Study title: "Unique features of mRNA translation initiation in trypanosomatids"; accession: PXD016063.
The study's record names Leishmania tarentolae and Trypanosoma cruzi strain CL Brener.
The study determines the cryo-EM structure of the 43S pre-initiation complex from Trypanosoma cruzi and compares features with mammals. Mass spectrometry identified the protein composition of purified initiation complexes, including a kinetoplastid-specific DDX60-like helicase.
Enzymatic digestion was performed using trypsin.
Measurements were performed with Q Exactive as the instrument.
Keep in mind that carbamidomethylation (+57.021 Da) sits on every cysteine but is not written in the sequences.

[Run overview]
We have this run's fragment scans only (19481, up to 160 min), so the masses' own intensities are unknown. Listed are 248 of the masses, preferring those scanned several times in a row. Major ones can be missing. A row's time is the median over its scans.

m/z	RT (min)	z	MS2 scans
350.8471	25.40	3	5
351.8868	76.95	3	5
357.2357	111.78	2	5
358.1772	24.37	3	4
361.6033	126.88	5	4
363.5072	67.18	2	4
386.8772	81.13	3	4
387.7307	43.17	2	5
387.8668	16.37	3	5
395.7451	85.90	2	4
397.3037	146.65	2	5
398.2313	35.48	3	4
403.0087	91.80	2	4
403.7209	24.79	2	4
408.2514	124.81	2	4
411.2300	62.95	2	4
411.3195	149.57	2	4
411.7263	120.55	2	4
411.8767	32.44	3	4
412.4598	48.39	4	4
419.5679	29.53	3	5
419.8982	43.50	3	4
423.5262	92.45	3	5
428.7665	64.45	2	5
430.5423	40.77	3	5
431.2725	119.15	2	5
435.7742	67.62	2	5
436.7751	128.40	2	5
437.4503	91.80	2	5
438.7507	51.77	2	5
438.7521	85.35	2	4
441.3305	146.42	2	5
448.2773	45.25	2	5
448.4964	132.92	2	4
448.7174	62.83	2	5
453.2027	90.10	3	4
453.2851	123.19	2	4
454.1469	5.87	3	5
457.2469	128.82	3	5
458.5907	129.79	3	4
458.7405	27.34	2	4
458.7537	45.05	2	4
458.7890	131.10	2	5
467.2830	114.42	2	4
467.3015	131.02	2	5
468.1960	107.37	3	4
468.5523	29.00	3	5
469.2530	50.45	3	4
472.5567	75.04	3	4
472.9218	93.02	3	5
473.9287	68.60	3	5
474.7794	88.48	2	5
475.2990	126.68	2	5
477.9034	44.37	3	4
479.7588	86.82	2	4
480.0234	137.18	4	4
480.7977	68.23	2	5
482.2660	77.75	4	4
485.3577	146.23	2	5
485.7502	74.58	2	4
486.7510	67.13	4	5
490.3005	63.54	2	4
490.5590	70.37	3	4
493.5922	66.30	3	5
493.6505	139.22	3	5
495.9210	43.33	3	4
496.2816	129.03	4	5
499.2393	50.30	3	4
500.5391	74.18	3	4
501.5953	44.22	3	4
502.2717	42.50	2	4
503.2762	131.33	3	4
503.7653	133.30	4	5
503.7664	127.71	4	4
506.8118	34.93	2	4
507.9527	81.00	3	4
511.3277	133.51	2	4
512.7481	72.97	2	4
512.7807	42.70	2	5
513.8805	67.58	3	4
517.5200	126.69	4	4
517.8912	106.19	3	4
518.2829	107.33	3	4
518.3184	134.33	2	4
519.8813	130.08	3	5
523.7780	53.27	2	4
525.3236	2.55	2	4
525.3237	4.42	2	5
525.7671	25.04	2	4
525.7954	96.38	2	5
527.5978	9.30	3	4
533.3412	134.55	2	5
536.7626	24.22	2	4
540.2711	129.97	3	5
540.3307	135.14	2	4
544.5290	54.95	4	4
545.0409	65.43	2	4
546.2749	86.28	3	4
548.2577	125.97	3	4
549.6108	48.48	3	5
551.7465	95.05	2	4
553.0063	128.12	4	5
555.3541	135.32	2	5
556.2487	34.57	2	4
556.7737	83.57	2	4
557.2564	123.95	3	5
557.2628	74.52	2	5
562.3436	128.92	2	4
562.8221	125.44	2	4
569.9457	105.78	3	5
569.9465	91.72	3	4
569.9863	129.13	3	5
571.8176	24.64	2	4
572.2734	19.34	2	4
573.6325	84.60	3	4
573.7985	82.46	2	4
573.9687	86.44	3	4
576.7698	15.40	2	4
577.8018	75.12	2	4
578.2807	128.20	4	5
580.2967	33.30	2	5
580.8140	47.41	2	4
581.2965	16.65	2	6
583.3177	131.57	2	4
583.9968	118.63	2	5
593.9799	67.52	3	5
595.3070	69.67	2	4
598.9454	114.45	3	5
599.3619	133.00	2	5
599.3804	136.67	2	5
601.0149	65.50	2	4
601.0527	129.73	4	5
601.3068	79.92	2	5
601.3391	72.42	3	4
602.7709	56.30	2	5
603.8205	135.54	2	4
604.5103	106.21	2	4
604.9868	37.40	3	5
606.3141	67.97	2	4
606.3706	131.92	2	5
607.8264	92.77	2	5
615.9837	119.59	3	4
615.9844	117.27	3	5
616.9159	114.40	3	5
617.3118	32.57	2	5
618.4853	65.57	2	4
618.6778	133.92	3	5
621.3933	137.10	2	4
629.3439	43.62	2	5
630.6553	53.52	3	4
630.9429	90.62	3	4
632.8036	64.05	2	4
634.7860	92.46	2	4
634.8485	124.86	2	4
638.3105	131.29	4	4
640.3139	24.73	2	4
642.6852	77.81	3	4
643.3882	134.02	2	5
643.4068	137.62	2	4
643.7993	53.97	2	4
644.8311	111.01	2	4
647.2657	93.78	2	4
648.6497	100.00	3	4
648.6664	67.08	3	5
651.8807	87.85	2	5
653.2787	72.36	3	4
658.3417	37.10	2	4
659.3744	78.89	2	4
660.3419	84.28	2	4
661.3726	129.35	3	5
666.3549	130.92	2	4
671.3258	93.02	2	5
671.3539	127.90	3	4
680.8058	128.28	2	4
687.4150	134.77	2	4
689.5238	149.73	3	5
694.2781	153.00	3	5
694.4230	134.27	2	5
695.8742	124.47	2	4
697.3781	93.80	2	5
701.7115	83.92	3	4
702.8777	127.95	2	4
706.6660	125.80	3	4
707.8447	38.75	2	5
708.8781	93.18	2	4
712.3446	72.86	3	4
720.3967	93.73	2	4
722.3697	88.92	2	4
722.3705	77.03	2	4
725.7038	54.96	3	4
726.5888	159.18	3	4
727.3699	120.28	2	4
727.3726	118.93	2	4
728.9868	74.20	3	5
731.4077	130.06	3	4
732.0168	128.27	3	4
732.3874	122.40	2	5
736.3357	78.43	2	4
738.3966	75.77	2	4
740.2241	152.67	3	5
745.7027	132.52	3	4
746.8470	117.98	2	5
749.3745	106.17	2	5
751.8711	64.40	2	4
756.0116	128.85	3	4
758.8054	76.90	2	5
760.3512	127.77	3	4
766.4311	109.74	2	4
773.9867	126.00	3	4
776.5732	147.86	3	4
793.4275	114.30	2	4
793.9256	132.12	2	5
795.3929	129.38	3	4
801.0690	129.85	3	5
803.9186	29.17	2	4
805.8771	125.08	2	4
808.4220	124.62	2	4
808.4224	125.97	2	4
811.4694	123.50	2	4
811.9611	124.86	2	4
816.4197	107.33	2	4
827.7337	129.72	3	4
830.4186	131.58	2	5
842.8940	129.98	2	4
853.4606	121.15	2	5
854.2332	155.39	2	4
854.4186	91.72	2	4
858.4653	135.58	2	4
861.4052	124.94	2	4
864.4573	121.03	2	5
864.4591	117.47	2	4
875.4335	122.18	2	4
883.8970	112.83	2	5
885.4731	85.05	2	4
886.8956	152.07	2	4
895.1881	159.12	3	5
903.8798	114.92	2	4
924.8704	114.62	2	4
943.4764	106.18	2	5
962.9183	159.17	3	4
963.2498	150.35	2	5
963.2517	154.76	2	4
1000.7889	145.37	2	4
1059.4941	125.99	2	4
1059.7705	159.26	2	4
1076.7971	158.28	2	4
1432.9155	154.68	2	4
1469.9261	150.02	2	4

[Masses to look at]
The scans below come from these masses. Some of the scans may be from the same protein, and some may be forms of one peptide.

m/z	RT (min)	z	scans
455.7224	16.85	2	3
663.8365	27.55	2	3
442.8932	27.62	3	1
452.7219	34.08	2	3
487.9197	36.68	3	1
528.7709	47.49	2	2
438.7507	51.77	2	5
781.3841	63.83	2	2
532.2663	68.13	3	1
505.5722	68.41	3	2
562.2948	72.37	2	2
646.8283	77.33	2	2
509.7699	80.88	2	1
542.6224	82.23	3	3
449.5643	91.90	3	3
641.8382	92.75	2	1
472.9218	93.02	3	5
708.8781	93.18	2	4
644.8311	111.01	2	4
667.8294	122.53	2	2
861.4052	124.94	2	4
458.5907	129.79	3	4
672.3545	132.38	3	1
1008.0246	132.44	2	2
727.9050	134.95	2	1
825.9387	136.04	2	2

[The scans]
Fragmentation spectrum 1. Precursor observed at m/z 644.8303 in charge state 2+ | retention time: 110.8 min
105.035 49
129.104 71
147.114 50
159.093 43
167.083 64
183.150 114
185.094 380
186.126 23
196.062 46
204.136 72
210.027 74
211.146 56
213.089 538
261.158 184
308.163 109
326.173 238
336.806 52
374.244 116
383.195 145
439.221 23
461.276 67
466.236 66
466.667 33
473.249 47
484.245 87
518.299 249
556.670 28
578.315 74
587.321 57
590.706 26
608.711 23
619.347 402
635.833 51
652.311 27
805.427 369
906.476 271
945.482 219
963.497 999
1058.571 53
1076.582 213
Matched peaks:
129.10: y1-H2O+
147.11: y1+
159.09: Imm-W
183.15: internal PL-CO
185.09: a2+
186.13: y2-H2O+
204.14: y2+
211.15: internal PL
213.09: b2+
261.16: y3+
308.16: b3-H2O+
326.17: b3+
374.24: y4+
383.20: b4+
461.28: y5+
466.24: b5-H2O+
473.25: y10-H2O++
484.25: b5+
518.30: y6+
578.32: y12-H2O++
587.32: y12++
619.35: y7+
635.83: p-H2O++
652.31: b6-H2O+
805.43: y8+
906.48: y9+
945.48: y10-H2O+
963.50: y10+
1058.57: y11-H2O+
1076.58: y11+
Proposed sequence: DPLGTWTGSLGGK (confidence 99%)
From: Putative 40S ribosomal protein S10 (C3747_73g57, A0A2V2WNH6, Trypanosoma cruzi)

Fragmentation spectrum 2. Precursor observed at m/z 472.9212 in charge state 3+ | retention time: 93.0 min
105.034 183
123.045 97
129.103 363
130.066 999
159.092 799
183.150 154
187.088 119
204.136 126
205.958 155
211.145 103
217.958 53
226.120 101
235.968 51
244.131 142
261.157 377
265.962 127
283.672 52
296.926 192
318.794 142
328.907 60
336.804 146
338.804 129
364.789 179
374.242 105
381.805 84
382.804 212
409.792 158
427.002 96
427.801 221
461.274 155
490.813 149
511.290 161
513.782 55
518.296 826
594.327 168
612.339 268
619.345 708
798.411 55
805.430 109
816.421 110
Compared with scan 1, the neutral mass is about 128.10 Da heavier. The peaks in common include scan 1's y2+, y3+, y4+, y5+, y6+, y7+ and y8+. Moved by the same mass: that scan's b4+ to 511.29 (b5+ here), b5+ to 612.34 (b6+ here).
Matched peaks:
129.10: y1-H2O+
159.09: Imm-W
183.15: internal PL-CO
204.14: y2+
211.15: internal PL
226.12: b2-H2O+
244.13: b2+
261.16: y3+
374.24: y4+
461.27: y5+
511.29: b5+
518.30: y6+
594.33: b6-H2O+
612.34: b6+
619.35: y7+
798.41: b7+
805.43: y8+
Proposed sequence: KDPLGTWTGSLGGK (confidence 99%)
From: Putative 40S ribosomal protein S10 (C3747_73g57, A0A2V2WNH6, Trypanosoma cruzi)

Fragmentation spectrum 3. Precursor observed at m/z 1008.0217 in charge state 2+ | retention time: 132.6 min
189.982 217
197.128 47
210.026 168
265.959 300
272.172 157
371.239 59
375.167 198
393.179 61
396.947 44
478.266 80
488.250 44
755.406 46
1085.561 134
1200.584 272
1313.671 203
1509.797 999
Matched peaks:
197.13: internal PV
272.17: y2+
371.24: y3+
375.17: b4-H2O+
393.18: b4+
488.25: b5-H2O+
755.41: y14++
1085.56: y10+
1200.58: y11+
1313.67: y12+
1509.80: y14+
Proposed sequence: GTSFLPVIDTAENEAVVPR (confidence 90%)
From: Transketolase-like pyrimidine-binding domain-containing protein (ECC02_003655, A0A7J6YAD1, Trypanosoma cruzi)

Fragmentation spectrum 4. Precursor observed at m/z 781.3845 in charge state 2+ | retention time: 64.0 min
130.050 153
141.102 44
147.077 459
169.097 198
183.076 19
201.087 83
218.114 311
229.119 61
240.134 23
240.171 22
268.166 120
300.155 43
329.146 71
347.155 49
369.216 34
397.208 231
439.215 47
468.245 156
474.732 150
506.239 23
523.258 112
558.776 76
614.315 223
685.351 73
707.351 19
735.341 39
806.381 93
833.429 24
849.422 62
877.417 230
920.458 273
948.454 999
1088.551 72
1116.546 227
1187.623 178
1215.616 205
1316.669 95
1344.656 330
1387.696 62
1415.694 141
Matched peaks:
130.05: y1-NH3+
141.10: internal AP-CO
147.08: y1+
169.10: internal AP
201.09: y2-NH3+
218.11: y2+
229.12: internal VE
240.13: internal AAP
268.17: internal PAV
300.16: internal AVE
329.15: y3-H2O+
347.16: y3+
397.21: internal PAVE
439.22: b9++
468.25: internal PAVEA
474.73: b10++
506.24: b4+
523.26: b11++
558.78: b12++
614.32: y6+
685.35: y7+
707.35: a7+
735.34: b7+
806.38: b8+
849.42: a9+
877.42: b9+
920.46: a10+
948.45: b10+
1088.55: a12+
1116.55: b12+
1187.62: a13+
1215.62: b13+
1316.67: a14+
1344.66: b14+
1387.70: a15+
1415.69: b15+
Proposed sequence: DAYRTGAAAAPAVEAQ (confidence 99%)
From: Putative 40S ribosomal protein S10 (C3747_73g57, A0A2V2WNH6, Trypanosoma cruzi)

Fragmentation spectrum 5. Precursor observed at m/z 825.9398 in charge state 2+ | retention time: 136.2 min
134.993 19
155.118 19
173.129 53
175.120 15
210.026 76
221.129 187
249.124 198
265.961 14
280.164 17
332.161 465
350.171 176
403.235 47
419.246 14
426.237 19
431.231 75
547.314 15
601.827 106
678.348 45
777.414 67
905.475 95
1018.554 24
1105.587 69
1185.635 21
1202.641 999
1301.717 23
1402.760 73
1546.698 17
Matched peaks:
175.12: y1+
221.13: a2+
249.12: b2+
332.16: b3-H2O+
350.17: b3+
419.25: y3+
426.24: internal PSIQ
431.23: b4-H2O+
601.83: y10++
678.35: y5+
777.41: y6+
905.48: y7+
1018.55: y8+
1105.59: y9+
1202.64: y10+
1301.72: y11+
1402.76: y12+
Proposed sequence: TFTVPSIQVMQLMR (confidence 99%)
From: Putative 40S ribosomal protein S10 (C3747_73g57, A0A2V2WNH6, Trypanosoma cruzi)

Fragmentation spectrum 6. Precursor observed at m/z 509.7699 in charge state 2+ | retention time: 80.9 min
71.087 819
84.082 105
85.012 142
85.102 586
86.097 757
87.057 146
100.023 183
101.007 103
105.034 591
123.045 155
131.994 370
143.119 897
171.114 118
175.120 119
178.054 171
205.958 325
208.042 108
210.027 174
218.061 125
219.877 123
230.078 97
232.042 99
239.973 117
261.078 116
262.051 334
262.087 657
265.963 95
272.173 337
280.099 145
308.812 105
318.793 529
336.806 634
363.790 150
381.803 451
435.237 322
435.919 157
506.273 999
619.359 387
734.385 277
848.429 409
Matched peaks:
86.10: Imm-L/I
87.06: Imm-N
143.12: a2+
171.11: b2+
175.12: y1+
272.17: y2+
435.24: y3+
506.27: y4+
619.36: y5+
734.39: y6+
848.43: y7+
Proposed sequence: GLNDLAYPR (confidence 99%)
From: Mitochondrial DEAD box protein, putative (Tc00.1047053511801.60, Q4D7H6, Trypanosoma cruzi)

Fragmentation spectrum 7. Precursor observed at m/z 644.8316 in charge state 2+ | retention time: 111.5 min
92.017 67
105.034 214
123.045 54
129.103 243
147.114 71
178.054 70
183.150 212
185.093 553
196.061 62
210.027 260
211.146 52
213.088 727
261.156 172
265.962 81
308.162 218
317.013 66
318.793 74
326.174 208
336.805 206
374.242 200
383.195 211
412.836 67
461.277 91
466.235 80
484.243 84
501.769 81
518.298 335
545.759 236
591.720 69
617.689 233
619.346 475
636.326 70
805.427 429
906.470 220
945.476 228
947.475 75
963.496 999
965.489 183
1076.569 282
The same precursor as scan 1. The peaks in common include scan 1's y3+, y4+, y5+, y6+, y7+, y8+, y9+ and y10+.
Matched peaks:
129.10: y1-H2O+
147.11: y1+
183.15: internal PL-CO
185.09: a2+
211.15: internal PL
213.09: b2+
261.16: y3+
308.16: b3-H2O+
326.17: b3+
374.24: y4+
383.20: b4+
461.28: y5+
466.24: b5-H2O+
484.24: b5+
518.30: y6+
619.35: y7+
636.33: p-NH3++
805.43: y8+
906.47: y9+
963.50: y10+
Proposed sequence: DPLGTWTGSLGGK (confidence 99%)
From: Putative 40S ribosomal protein S10 (C3747_73g57, A0A2V2WNH6, Trypanosoma cruzi)

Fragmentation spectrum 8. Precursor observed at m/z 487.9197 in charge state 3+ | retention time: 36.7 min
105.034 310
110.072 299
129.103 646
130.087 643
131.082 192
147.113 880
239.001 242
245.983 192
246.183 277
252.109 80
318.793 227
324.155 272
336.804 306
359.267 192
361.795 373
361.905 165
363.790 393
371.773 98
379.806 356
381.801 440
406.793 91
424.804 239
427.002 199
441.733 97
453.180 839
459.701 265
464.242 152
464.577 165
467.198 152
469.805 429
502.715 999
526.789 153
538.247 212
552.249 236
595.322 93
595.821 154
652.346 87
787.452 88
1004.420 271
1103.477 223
Matched peaks:
110.07: Imm-H
129.10: y1-H2O+
130.09: y1-NH3+
131.08: a2+
147.11: y1+
246.18: y2+
252.11: internal NH
359.27: y3+
453.18: b9++
464.24: y13+++
464.58: y13+++ isotope
467.20: b5+
502.72: b10++
526.79: y10++
552.25: b11++
595.32: y11++
652.35: y12++
787.45: y7+
1004.42: b10+
1103.48: b11+
Proposed sequence: ASNHGAHDDVVLVK (confidence 99%)
From: Transketolase-like pyrimidine-binding domain-containing protein (ECC02_003655, A0A7J6YAD1, Trypanosoma cruzi)

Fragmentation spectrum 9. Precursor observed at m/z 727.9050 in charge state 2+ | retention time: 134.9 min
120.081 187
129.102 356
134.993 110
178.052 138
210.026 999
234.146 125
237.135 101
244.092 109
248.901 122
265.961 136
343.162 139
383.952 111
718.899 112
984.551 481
Matched peaks:
120.08: Imm-F
129.10: y1-H2O+
234.15: y2+
244.09: b2+
343.16: b3+
718.90: p-H2O++
984.55: y8+
Proposed sequence: QDVKPLVFFFSK (confidence 90%)
From: Transketolase-like pyrimidine-binding domain-containing protein (ECC02_003655, A0A7J6YAD1, Trypanosoma cruzi)

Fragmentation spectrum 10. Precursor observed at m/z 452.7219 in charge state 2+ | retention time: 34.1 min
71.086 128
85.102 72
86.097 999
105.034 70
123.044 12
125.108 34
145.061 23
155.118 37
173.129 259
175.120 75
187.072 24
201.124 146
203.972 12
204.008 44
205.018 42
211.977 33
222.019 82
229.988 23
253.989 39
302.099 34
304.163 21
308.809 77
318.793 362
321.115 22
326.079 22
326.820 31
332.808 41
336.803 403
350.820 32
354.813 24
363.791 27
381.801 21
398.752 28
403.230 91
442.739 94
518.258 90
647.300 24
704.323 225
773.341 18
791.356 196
Matched peaks:
86.10: Imm-L/I
145.06: internal SG
173.13: a2+
175.12: y1+
187.07: internal GE
201.12: b2+
302.10: internal GED
304.16: y2+
403.23: y3+
518.26: y4+
647.30: y5+
704.32: y6+
773.34: y7-H2O+
791.36: y7+
Proposed sequence: LSGEDVER (confidence 99%)
From: Transketolase-like pyrimidine-binding domain-containing protein (ECC02_003655, A0A7J6YAD1, Trypanosoma cruzi)

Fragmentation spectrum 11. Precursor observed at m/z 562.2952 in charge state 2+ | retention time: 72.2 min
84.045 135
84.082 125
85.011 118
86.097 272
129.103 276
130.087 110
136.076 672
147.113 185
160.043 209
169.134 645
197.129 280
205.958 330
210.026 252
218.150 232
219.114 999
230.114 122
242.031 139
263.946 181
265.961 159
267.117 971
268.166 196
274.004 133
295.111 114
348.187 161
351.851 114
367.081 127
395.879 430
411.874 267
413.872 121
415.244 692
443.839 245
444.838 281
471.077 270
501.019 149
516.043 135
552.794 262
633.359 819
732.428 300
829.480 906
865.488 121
Matched peaks:
84.08: Imm-K-NH3
86.10: Imm-L/I
129.10: y1-H2O+
130.09: y1-NH3+
136.08: Imm-Y
147.11: y1+
169.13: internal PV-CO
197.13: internal PV
267.12: a2+
268.17: internal PVA
295.11: b2+
348.19: y3+
415.24: y8++
633.36: y6+
732.43: y7+
829.48: y8+
Proposed sequence: YMPVATLSNK (confidence 99%)
From: Transketolase-like pyrimidine-binding domain-containing protein (ECC02_003655, A0A7J6YAD1, Trypanosoma cruzi)

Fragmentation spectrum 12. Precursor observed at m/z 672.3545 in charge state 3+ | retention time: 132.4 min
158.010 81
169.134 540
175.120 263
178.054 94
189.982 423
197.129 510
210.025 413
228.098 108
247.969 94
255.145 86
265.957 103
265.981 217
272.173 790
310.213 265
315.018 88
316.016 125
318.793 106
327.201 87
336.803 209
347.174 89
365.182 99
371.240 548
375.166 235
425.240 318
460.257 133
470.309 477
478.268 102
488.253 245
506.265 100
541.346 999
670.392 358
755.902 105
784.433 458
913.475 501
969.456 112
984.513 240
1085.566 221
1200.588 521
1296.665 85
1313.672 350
Same neutral mass as scan 3, in a different charge state and at about the same time. Recurring here: that scan's y2+, y3+, y10+, y11+ and y12+.
Matched peaks:
169.13: internal PV-CO
175.12: y1+
197.13: internal PV
228.10: b3-H2O+
255.15: y2-NH3+
272.17: y2+
310.21: internal LPV
371.24: y3+
375.17: b4-H2O+
425.24: internal PVID
470.31: y4+
478.27: a5+
488.25: b5-H2O+
506.27: b5+
541.35: y5+
670.39: y6+
784.43: y7+
913.48: y8+
984.51: y9+
1085.57: y10+
1200.59: y11+
1313.67: y12+
Proposed sequence: GTSFLPVIDTAENEAVVPR (confidence 99%)
From: Transketolase-like pyrimidine-binding domain-containing protein (ECC02_003655, A0A7J6YAD1, Trypanosoma cruzi)

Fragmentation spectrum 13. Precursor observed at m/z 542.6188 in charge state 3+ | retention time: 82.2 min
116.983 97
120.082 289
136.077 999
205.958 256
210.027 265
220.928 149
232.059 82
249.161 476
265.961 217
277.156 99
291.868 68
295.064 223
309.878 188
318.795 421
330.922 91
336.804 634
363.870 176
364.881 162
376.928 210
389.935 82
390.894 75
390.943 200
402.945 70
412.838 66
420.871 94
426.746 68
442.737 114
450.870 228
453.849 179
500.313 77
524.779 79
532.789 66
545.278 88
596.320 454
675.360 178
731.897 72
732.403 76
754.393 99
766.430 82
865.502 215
Matched peaks:
120.08: Imm-F
136.08: Imm-Y
249.16: a2+
277.16: b2+
545.28: y10++
596.32: y5+
675.36: y12++
731.90: y13++
732.40: y13++ isotope
766.43: y7+
Proposed sequence: YLFLAHDAVPNTHK (confidence 90%)
From: Putative 40S ribosomal protein S10 (C3747_73g57, A0A2V2WNH6, Trypanosoma cruzi)

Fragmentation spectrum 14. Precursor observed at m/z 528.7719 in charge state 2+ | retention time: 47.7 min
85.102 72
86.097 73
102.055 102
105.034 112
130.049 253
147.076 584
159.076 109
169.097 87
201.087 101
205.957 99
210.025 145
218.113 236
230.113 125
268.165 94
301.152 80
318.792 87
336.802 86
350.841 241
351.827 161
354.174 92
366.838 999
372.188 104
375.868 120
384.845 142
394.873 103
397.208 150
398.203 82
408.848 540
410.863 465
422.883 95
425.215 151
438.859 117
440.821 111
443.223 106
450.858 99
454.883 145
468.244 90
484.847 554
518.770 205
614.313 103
Compared with scan 4, the neutral mass is about 505.23 Da lighter. Recurring here: scan 4's y1+, y2+ and y6+. Moved by the same mass: that scan's b7+ to 230.11 (b3+ here), b8+ to 301.15 (b4+ here), b9+ to 372.19 (b5+ here), b10+ to 443.22 (b6+ here).
Matched peaks:
102.06: Imm-E
130.05: y1-NH3+
147.08: y1+
159.08: b2+
201.09: y2-NH3+
218.11: y2+
230.11: b3+
268.17: internal PAV
301.15: b4+
354.17: b5-H2O+
372.19: b5+
397.21: internal PAVE
425.22: b6-H2O+
443.22: b6+
468.24: internal PAVEA
614.31: y6+
Proposed sequence: TGAAAAPAVEAQ (confidence 99%)
From: Putative 40S ribosomal protein S10 (C3747_73g57, A0A2V2WNH6, Trypanosoma cruzi)

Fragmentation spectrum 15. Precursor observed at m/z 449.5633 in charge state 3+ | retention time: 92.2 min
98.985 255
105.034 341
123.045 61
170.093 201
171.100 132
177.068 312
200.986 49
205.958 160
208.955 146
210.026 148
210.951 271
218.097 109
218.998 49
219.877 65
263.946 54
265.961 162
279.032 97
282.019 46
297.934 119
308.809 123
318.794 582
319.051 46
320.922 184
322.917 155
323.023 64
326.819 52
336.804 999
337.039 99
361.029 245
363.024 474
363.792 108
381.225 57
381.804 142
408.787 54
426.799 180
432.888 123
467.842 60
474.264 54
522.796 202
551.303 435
Matched peaks:
218.10: a2+
381.23: y6++
474.26: y7++
522.80: y8++
551.30: y9++
Proposed sequence: NMGPWAYVRPR (confidence 90%)
From: Transketolase-like pyrimidine-binding domain-containing protein (ECC02_003655, A0A7J6YAD1, Trypanosoma cruzi)

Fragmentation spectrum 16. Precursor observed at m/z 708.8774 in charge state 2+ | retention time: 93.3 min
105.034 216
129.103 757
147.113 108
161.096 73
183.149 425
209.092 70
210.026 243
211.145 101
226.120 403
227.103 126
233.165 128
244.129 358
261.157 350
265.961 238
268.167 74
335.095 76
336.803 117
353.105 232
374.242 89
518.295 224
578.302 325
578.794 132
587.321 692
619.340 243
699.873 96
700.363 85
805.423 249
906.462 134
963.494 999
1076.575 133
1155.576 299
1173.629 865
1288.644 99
Same neutral mass as scan 2, at another charge and at about the same time. Recurring here: that scan's b2+, y3+, y4+, y6+, y7+ and y8+.
Matched peaks:
129.10: y1-H2O+
147.11: y1+
183.15: internal PL-CO
211.15: internal PL
226.12: b2-H2O+
227.10: b2-NH3+
244.13: b2+
261.16: y3+
268.17: internal PLG
374.24: y4+
518.30: y6+
578.30: y12-H2O++
578.79: b11++
587.32: y12++
619.34: y7+
699.87: p-H2O++
700.36: p-NH3++
805.42: y8+
906.46: y9+
963.49: y10+
1076.58: y11+
1173.63: y12+
1288.64: y13+
Proposed sequence: KDPLGTWTGSLGGK (confidence 99%)
From: Putative 40S ribosomal protein S10 (C3747_73g57, A0A2V2WNH6, Trypanosoma cruzi)

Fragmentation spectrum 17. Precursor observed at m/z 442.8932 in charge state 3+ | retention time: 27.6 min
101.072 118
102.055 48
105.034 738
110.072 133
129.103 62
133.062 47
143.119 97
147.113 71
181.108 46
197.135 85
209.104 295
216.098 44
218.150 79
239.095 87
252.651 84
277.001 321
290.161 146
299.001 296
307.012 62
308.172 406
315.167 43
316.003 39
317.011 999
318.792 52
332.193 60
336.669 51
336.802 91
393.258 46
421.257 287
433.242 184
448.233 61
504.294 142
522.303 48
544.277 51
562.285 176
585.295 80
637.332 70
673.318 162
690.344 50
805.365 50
Matched peaks:
101.07: Imm-Q
102.06: Imm-E
110.07: Imm-H
129.10: y1-H2O+
147.11: y1+
181.11: a2+
209.10: b2+
216.10: internal TN
218.15: y2+
252.65: b5-H2O++
290.16: b3-H2O+
308.17: b3+
315.17: y3-NH3+
332.19: y3+
336.67: y6-H2O++
393.26: a4+
421.26: b4+
433.24: y4+
504.29: b5-H2O+
522.30: b5+
544.28: y5-H2O+
562.29: y5+
637.33: b6+
673.32: y6-NH3+
690.34: y6+
805.37: y7+
Proposed sequence: HAVITDQETNAK (confidence 99%)
From: Transketolase-like pyrimidine-binding domain-containing protein (ECC02_003655, A0A7J6YAD1, Trypanosoma cruzi)

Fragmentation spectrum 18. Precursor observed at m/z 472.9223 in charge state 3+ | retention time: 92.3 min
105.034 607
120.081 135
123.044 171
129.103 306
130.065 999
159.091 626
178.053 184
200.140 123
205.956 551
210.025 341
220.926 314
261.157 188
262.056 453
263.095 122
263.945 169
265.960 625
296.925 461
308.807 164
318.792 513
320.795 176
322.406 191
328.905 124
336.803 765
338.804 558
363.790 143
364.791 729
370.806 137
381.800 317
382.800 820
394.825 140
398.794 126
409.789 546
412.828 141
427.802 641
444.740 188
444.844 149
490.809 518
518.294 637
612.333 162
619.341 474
The same precursor as scan 2. Shared peaks include scan 2's b6+, y3+, y6+ and y7+.
Matched peaks:
129.10: y1-H2O+
159.09: Imm-W
261.16: y3+
444.74: y9-H2O++
518.29: y6+
612.33: b6+
619.34: y7+
Proposed sequence: KDPLGTWTGSLGGK (confidence 90%)
From: Putative 40S ribosomal protein S10 (C3747_73g57, A0A2V2WNH6, Trypanosoma cruzi)

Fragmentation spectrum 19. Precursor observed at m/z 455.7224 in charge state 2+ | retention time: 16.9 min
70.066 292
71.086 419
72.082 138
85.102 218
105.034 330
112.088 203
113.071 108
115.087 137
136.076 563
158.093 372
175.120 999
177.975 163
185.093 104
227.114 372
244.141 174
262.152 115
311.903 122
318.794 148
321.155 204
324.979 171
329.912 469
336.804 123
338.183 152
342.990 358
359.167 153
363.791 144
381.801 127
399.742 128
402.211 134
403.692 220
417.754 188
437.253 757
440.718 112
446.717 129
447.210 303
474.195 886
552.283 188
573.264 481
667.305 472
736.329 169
Matched peaks:
72.08: Imm-V
112.09: Imm-R-NH3
136.08: Imm-Y
158.09: y1-NH3+
175.12: y1+
227.11: b2-NH3+
244.14: b2+
321.16: y2-NH3+
338.18: y2+
359.17: b3+
403.69: y6-NH3++
437.25: y3+
446.72: p-H2O++
447.21: p-NH3++
474.20: b4+
552.28: y4+
573.26: b5+
667.31: y5+
736.33: b6+
Proposed sequence: SRDDVYR (confidence 99%)
From: Putative 40S ribosomal protein S10 (C3747_73g57, A0A2V2WNH6, Trypanosoma cruzi)

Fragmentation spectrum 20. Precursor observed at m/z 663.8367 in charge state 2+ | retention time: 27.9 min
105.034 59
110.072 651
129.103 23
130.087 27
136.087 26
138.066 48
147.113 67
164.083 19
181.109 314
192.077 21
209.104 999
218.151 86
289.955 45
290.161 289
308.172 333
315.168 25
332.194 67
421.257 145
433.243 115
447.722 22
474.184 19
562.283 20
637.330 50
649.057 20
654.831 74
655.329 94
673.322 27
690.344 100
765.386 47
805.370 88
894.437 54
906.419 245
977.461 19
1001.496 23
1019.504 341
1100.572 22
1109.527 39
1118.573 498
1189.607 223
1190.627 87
Same neutral mass as scan 17, at another charge and at about the same time. Shared peaks include scan 17's b6+, y1+, y2+, y3+, y4+, y5+, y6+ and y7+.
Matched peaks:
110.07: Imm-H
129.10: y1-H2O+
130.09: y1-NH3+
147.11: y1+
181.11: a2+
209.10: b2+
218.15: y2+
290.16: b3-H2O+
308.17: b3+
315.17: y3-NH3+
332.19: y3+
421.26: b4+
433.24: y4+
447.72: b8++
474.18: internal TDQE
562.28: y5+
637.33: b6+
654.83: p-H2O++
655.33: p-NH3++
673.32: y6-NH3+
690.34: y6+
765.39: b7+
805.37: y7+
894.44: b8+
906.42: y8+
1001.50: y9-H2O+
1019.50: y9+
1109.53: b10+
1118.57: y10+
1189.61: y11+
Proposed sequence: HAVITDQETNAK (confidence 99%)
From: Transketolase-like pyrimidine-binding domain-containing protein (ECC02_003655, A0A7J6YAD1, Trypanosoma cruzi)

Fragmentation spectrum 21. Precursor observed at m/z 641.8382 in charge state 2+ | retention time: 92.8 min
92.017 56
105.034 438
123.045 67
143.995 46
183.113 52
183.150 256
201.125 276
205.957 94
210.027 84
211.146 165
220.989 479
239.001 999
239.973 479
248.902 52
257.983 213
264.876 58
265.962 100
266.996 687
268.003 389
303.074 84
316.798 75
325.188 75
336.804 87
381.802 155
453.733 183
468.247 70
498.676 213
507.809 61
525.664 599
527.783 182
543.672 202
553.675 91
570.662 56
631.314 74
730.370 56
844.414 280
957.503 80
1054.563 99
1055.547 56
Matched peaks:
201.13: a2+
468.25: y4+
527.78: y9++
631.31: y5+
730.37: y6+
844.41: y7+
957.50: y8+
1054.56: y9+
Proposed sequence: EVPLNVYTYGK (confidence 90%)
From: Uncharacterized protein (Tc00.1047053511391.170, Q4DU58, Trypanosoma cruzi)

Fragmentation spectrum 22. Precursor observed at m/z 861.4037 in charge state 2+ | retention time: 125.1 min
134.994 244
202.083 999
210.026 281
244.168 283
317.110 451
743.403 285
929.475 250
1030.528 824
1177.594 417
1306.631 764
Matched peaks:
202.08: b2+
244.17: y2+
317.11: b3+
743.40: y6+
929.48: y7+
1030.53: y8+
1177.59: y9+
1306.63: y10+
Proposed sequence: NSDVEFTWLQEEPK (confidence 99%)
From: Transketolase-like pyrimidine-binding domain-containing protein (ECC02_003655, A0A7J6YAD1, Trypanosoma cruzi)

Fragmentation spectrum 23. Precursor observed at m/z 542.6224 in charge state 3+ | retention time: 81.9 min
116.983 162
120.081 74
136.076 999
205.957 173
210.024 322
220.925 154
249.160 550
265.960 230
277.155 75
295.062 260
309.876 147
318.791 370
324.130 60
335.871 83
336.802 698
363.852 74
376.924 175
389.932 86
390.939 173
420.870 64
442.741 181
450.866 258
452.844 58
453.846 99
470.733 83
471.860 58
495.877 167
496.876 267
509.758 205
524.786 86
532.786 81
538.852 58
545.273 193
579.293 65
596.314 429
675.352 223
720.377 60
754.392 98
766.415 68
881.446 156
The same precursor as scan 13 and at about the same time. The peaks in common include scan 13's b2+, y5+, y7+, y10++ and y12++.
Matched peaks:
120.08: Imm-F
136.08: Imm-Y
249.16: a2+
277.16: b2+
324.13: internal AHD
509.76: y9++
545.27: y10++
579.29: y5-NH3+
596.31: y5+
675.35: y12++
766.42: y7+
881.45: y8+
Proposed sequence: YLFLAHDAVPNTHK (confidence 90%)
From: Putative 40S ribosomal protein S10 (C3747_73g57, A0A2V2WNH6, Trypanosoma cruzi)

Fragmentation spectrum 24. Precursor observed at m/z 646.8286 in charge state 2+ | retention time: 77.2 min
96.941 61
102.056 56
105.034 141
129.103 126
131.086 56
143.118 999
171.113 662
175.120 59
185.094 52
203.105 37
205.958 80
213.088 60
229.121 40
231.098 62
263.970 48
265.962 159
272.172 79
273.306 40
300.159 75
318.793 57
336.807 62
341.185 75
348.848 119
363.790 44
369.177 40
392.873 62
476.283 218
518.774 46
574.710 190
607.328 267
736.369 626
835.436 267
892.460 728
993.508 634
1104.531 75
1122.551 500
Matched peaks:
102.06: Imm-E
143.12: a2+
171.11: b2+
175.12: y1+
203.11: internal ET-CO
213.09: internal ET-H2O
229.12: internal VE
231.10: internal ET
300.16: b3+
476.28: y4+
607.33: y5+
736.37: y6+
835.44: y7+
892.46: y8+
993.51: y9+
1104.53: y10-H2O+
1122.55: y10+
Proposed sequence: AVETGVEMSTLR (confidence 99%)
From: Transketolase-like pyrimidine-binding domain-containing protein (ECC02_003655, A0A7J6YAD1, Trypanosoma cruzi)

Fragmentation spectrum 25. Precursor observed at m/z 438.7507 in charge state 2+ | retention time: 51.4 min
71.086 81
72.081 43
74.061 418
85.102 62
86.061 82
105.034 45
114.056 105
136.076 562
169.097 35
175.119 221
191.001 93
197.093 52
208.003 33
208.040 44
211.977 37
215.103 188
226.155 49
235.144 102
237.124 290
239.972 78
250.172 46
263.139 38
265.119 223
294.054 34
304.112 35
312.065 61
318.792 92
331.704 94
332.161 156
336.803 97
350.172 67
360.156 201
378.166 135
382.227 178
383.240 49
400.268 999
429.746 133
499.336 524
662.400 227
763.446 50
Matched peaks:
72.08: Imm-V
74.06: Imm-T
86.06: a1+
114.06: b1+
136.08: Imm-Y
175.12: y1+
197.09: b2-H2O+
215.10: b2+
226.16: internal PK
235.14: internal YV-CO
237.12: internal TY-CO
250.17: y4++
263.14: internal YV
265.12: internal TY
331.70: y5++
350.17: a3+
360.16: b3-H2O+
378.17: b3+
382.23: y6++
383.24: y3-NH3+
400.27: y3+
429.75: p-H2O++
499.34: y4+
662.40: y5+
763.45: y6+
Proposed sequence: (ac)-ATYVPKR (confidence 99%)
From: Putative 40S ribosomal protein S10 (C3747_73g57, A0A2V2WNH6, Trypanosoma cruzi)

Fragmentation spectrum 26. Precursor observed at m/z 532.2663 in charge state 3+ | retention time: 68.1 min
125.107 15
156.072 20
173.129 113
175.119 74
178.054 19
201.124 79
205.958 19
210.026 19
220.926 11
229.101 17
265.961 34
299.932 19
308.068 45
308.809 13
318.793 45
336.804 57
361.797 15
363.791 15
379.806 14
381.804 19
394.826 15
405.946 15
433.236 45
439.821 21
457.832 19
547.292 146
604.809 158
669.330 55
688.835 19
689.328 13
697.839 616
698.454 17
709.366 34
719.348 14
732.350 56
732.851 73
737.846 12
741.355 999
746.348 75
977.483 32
Matched peaks:
173.13: a2+
175.12: y1+
201.12: b2+
433.24: y7++
547.29: y9++
604.81: y10++
669.33: y11++
688.84: y12-H2O++
689.33: y12-NH3++
697.84: y12++
709.37: y6+
732.35: y13-H2O++
732.85: y13-H2O++ isotope
741.36: y13++
977.48: y8-NH3+
Proposed sequence: LSGEDVERGTFTQR (confidence 99%)
From: Transketolase-like pyrimidine-binding domain-containing protein (ECC02_003655, A0A7J6YAD1, Trypanosoma cruzi)

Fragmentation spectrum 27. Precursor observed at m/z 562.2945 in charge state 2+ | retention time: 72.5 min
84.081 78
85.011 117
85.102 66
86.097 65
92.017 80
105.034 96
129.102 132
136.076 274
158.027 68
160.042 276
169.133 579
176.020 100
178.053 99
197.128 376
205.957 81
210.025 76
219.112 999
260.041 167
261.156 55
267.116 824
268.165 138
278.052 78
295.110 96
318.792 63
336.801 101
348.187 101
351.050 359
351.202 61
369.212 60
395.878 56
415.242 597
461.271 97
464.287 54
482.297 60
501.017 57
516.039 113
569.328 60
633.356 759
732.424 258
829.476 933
The same precursor as scan 11 and at about the same time. Shared peaks include that scan's b2+, y3+, y6+, y7+, y8+ and y8++.
Matched peaks:
84.08: Imm-K-NH3
86.10: Imm-L/I
129.10: y1-H2O+
136.08: Imm-Y
169.13: internal PV-CO
197.13: internal PV
261.16: y2+
267.12: a2+
268.17: internal PVA
295.11: b2+
348.19: y3+
369.21: internal PVAT
415.24: y8++
461.27: y4+
482.30: internal PVATL
569.33: internal PVATLS
633.36: y6+
732.42: y7+
829.48: y8+
Proposed sequence: YMPVATLSNK (confidence 99%)
From: Transketolase-like pyrimidine-binding domain-containing protein (ECC02_003655, A0A7J6YAD1, Trypanosoma cruzi)

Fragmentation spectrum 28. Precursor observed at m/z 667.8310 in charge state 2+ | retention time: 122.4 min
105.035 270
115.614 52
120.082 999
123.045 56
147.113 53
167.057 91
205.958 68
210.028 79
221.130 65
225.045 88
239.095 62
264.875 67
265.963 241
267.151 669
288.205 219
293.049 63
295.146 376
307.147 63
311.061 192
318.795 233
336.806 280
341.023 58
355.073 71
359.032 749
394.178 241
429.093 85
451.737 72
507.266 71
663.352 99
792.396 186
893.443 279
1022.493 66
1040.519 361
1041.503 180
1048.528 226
Matched peaks:
120.08: Imm-F
147.11: y1+
267.15: a2+
295.15: b2+
307.15: y2+
394.18: y3+
507.27: y4+
663.35: y6+
792.40: y7+
893.44: y8+
1022.49: y9-H2O+
1040.52: y9+
Proposed sequence: FFFTEGVISCK (confidence 90%)
From: Putative 40S ribosomal protein S10 (C3747_73g57, A0A2V2WNH6, Trypanosoma cruzi)

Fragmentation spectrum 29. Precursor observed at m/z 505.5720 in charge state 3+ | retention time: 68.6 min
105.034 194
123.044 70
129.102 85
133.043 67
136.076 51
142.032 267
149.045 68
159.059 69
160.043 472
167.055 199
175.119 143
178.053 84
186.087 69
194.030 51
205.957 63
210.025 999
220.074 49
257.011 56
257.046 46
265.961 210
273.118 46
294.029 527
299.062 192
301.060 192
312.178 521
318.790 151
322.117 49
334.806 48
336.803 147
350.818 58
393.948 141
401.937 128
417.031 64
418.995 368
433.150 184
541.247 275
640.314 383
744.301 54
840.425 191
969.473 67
Matched peaks:
133.04: a1+
175.12: y1+
220.07: a2+
273.12: internal SGQ
312.18: y2+
433.15: b4+
541.25: y4+
640.31: y5+
744.30: b7-H2O+
840.43: y7+
969.47: y8+
Proposed sequence: CSGQIESIVNDHR (confidence 99%)
From: Transketolase-like pyrimidine-binding domain-containing protein (ECC02_003655, A0A7J6YAD1, Trypanosoma cruzi)

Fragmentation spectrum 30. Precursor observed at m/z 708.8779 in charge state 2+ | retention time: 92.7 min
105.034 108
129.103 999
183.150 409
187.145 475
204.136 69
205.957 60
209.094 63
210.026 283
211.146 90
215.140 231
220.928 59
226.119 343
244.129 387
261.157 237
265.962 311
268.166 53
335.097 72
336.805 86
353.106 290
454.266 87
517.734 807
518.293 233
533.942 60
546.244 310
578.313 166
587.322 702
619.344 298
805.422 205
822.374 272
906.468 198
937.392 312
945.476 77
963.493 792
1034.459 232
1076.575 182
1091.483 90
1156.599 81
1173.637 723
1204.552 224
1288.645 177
Same neutral mass as scan 2, in a different charge state and at about the same time. Shared peaks include that scan's b2+, y2+, y3+, y6+, y7+ and y8+.
Matched peaks:
129.10: y1-H2O+
183.15: internal PL-CO
204.14: y2+
211.15: internal PL
226.12: b2-H2O+
244.13: b2+
261.16: y3+
268.17: internal PLG
454.27: b4+
518.29: y6+
578.31: y12-H2O++
587.32: y12++
619.34: y7+
805.42: y8+
906.47: y9+
945.48: y10-H2O+
963.49: y10+
1076.58: y11+
1156.60: b11+
1173.64: y12+
1288.65: y13+
Proposed sequence: KDPLGTWTGSLGGK (confidence 99%)
From: Putative 40S ribosomal protein S10 (C3747_73g57, A0A2V2WNH6, Trypanosoma cruzi)

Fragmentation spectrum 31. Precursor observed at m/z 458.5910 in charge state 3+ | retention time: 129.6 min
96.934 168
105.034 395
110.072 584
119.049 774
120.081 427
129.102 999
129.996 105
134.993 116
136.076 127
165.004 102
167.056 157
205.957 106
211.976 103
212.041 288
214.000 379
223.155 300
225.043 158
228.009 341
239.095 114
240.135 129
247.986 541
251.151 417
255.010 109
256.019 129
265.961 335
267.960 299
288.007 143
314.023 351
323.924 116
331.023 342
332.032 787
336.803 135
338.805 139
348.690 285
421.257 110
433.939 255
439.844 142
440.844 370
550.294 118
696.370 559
Matched peaks:
110.07: Imm-H
120.08: Imm-F
129.10: y1-H2O+
223.16: a2+
251.15: b2+
348.69: y6++
421.26: b4+
550.29: b5+
696.37: y6+
Proposed sequence: HLGIEKPGTFFK (confidence 90%)
From: Transketolase-like pyrimidine-binding domain-containing protein (ECC02_003655, A0A7J6YAD1, Trypanosoma cruzi)

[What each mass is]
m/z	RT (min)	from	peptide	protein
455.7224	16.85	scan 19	SRDDVYR	Putative 40S ribosomal protein S10 (A0A2V2WNH6)
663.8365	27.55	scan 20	HAVITDQETNAK	Transketolase-like pyrimidine-binding domain-containing protein (A0A7J6YAD1)
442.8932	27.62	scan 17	HAVITDQETNAK	Transketolase-like pyrimidine-binding domain-containing protein (A0A7J6YAD1)
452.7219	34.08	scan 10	LSGEDVER	Transketolase-like pyrimidine-binding domain-containing protein (A0A7J6YAD1)
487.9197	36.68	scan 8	ASNHGAHDDVVLVK	Transketolase-like pyrimidine-binding domain-containing protein (A0A7J6YAD1)
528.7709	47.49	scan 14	TGAAAAPAVEAQ	Putative 40S ribosomal protein S10 (A0A2V2WNH6)
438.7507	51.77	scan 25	(ac)-ATYVPKR	Putative 40S ribosomal protein S10 (A0A2V2WNH6)
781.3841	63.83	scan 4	DAYRTGAAAAPAVEAQ	Putative 40S ribosomal protein S10 (A0A2V2WNH6)
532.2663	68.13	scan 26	LSGEDVERGTFTQR	Transketolase-like pyrimidine-binding domain-containing protein (A0A7J6YAD1)
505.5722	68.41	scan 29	CSGQIESIVNDHR	Transketolase-like pyrimidine-binding domain-containing protein (A0A7J6YAD1)
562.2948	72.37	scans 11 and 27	YMPVATLSNK	Transketolase-like pyrimidine-binding domain-containing protein (A0A7J6YAD1)
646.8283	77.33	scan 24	AVETGVEMSTLR	Transketolase-like pyrimidine-binding domain-containing protein (A0A7J6YAD1)
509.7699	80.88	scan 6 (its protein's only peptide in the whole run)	GLNDLAYPR	Mitochondrial DEAD box protein, putative (Q4D7H6) (rests on one peptide)
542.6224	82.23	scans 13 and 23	YLFLAHDAVPNTHK	Putative 40S ribosomal protein S10 (A0A2V2WNH6)
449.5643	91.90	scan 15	NMGPWAYVRPR	Transketolase-like pyrimidine-binding domain-containing protein (A0A7J6YAD1)
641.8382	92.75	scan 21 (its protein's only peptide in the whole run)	EVPLNVYTYGK	Uncharacterized protein (Q4DU58) (rests on one peptide)
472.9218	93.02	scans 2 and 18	KDPLGTWTGSLGGK	Putative 40S ribosomal protein S10 (A0A2V2WNH6)
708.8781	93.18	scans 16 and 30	KDPLGTWTGSLGGK	Putative 40S ribosomal protein S10 (A0A2V2WNH6)
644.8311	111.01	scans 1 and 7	DPLGTWTGSLGGK	Putative 40S ribosomal protein S10 (A0A2V2WNH6)
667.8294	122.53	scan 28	FFFTEGVISCK	Putative 40S ribosomal protein S10 (A0A2V2WNH6)
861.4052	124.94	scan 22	NSDVEFTWLQEEPK	Transketolase-like pyrimidine-binding domain-containing protein (A0A7J6YAD1)
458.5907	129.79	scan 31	HLGIEKPGTFFK	Transketolase-like pyrimidine-binding domain-containing protein (A0A7J6YAD1)
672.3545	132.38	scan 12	GTSFLPVIDTAENEAVVPR	Transketolase-like pyrimidine-binding domain-containing protein (A0A7J6YAD1)
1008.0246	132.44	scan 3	GTSFLPVIDTAENEAVVPR	Transketolase-like pyrimidine-binding domain-containing protein (A0A7J6YAD1)
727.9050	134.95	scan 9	QDVKPLVFFFSK	Transketolase-like pyrimidine-binding domain-containing protein (A0A7J6YAD1)
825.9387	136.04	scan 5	TFTVPSIQVMQLMR	Putative 40S ribosomal protein S10 (A0A2V2WNH6)

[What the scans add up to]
- Scans 1, 2, 4, 5, 7, 13, 14, 16, 18, 19, 23, 25, 28 and 30: 9 peptides of Putative 40S ribosomal protein S10 (C3747_73g57, A0A2V2WNH6, Trypanosoma cruzi). These scans cover residues 2-54, 86-99 and 146-161 of its 161 residues.
- Scans 3, 8, 9, 10, 11, 12, 15, 17, 20, 22, 24, 26, 27, 29 and 31: 12 peptides of Transketolase-like pyrimidine-binding domain-containing protein (ECC02_003655, A0A7J6YAD1, Trypanosoma cruzi). These scans cover residues 582-593, 652-687, 830-841, 858-876, 881-893, 898-911, 934-958 and 965-976 of its 1007 residues.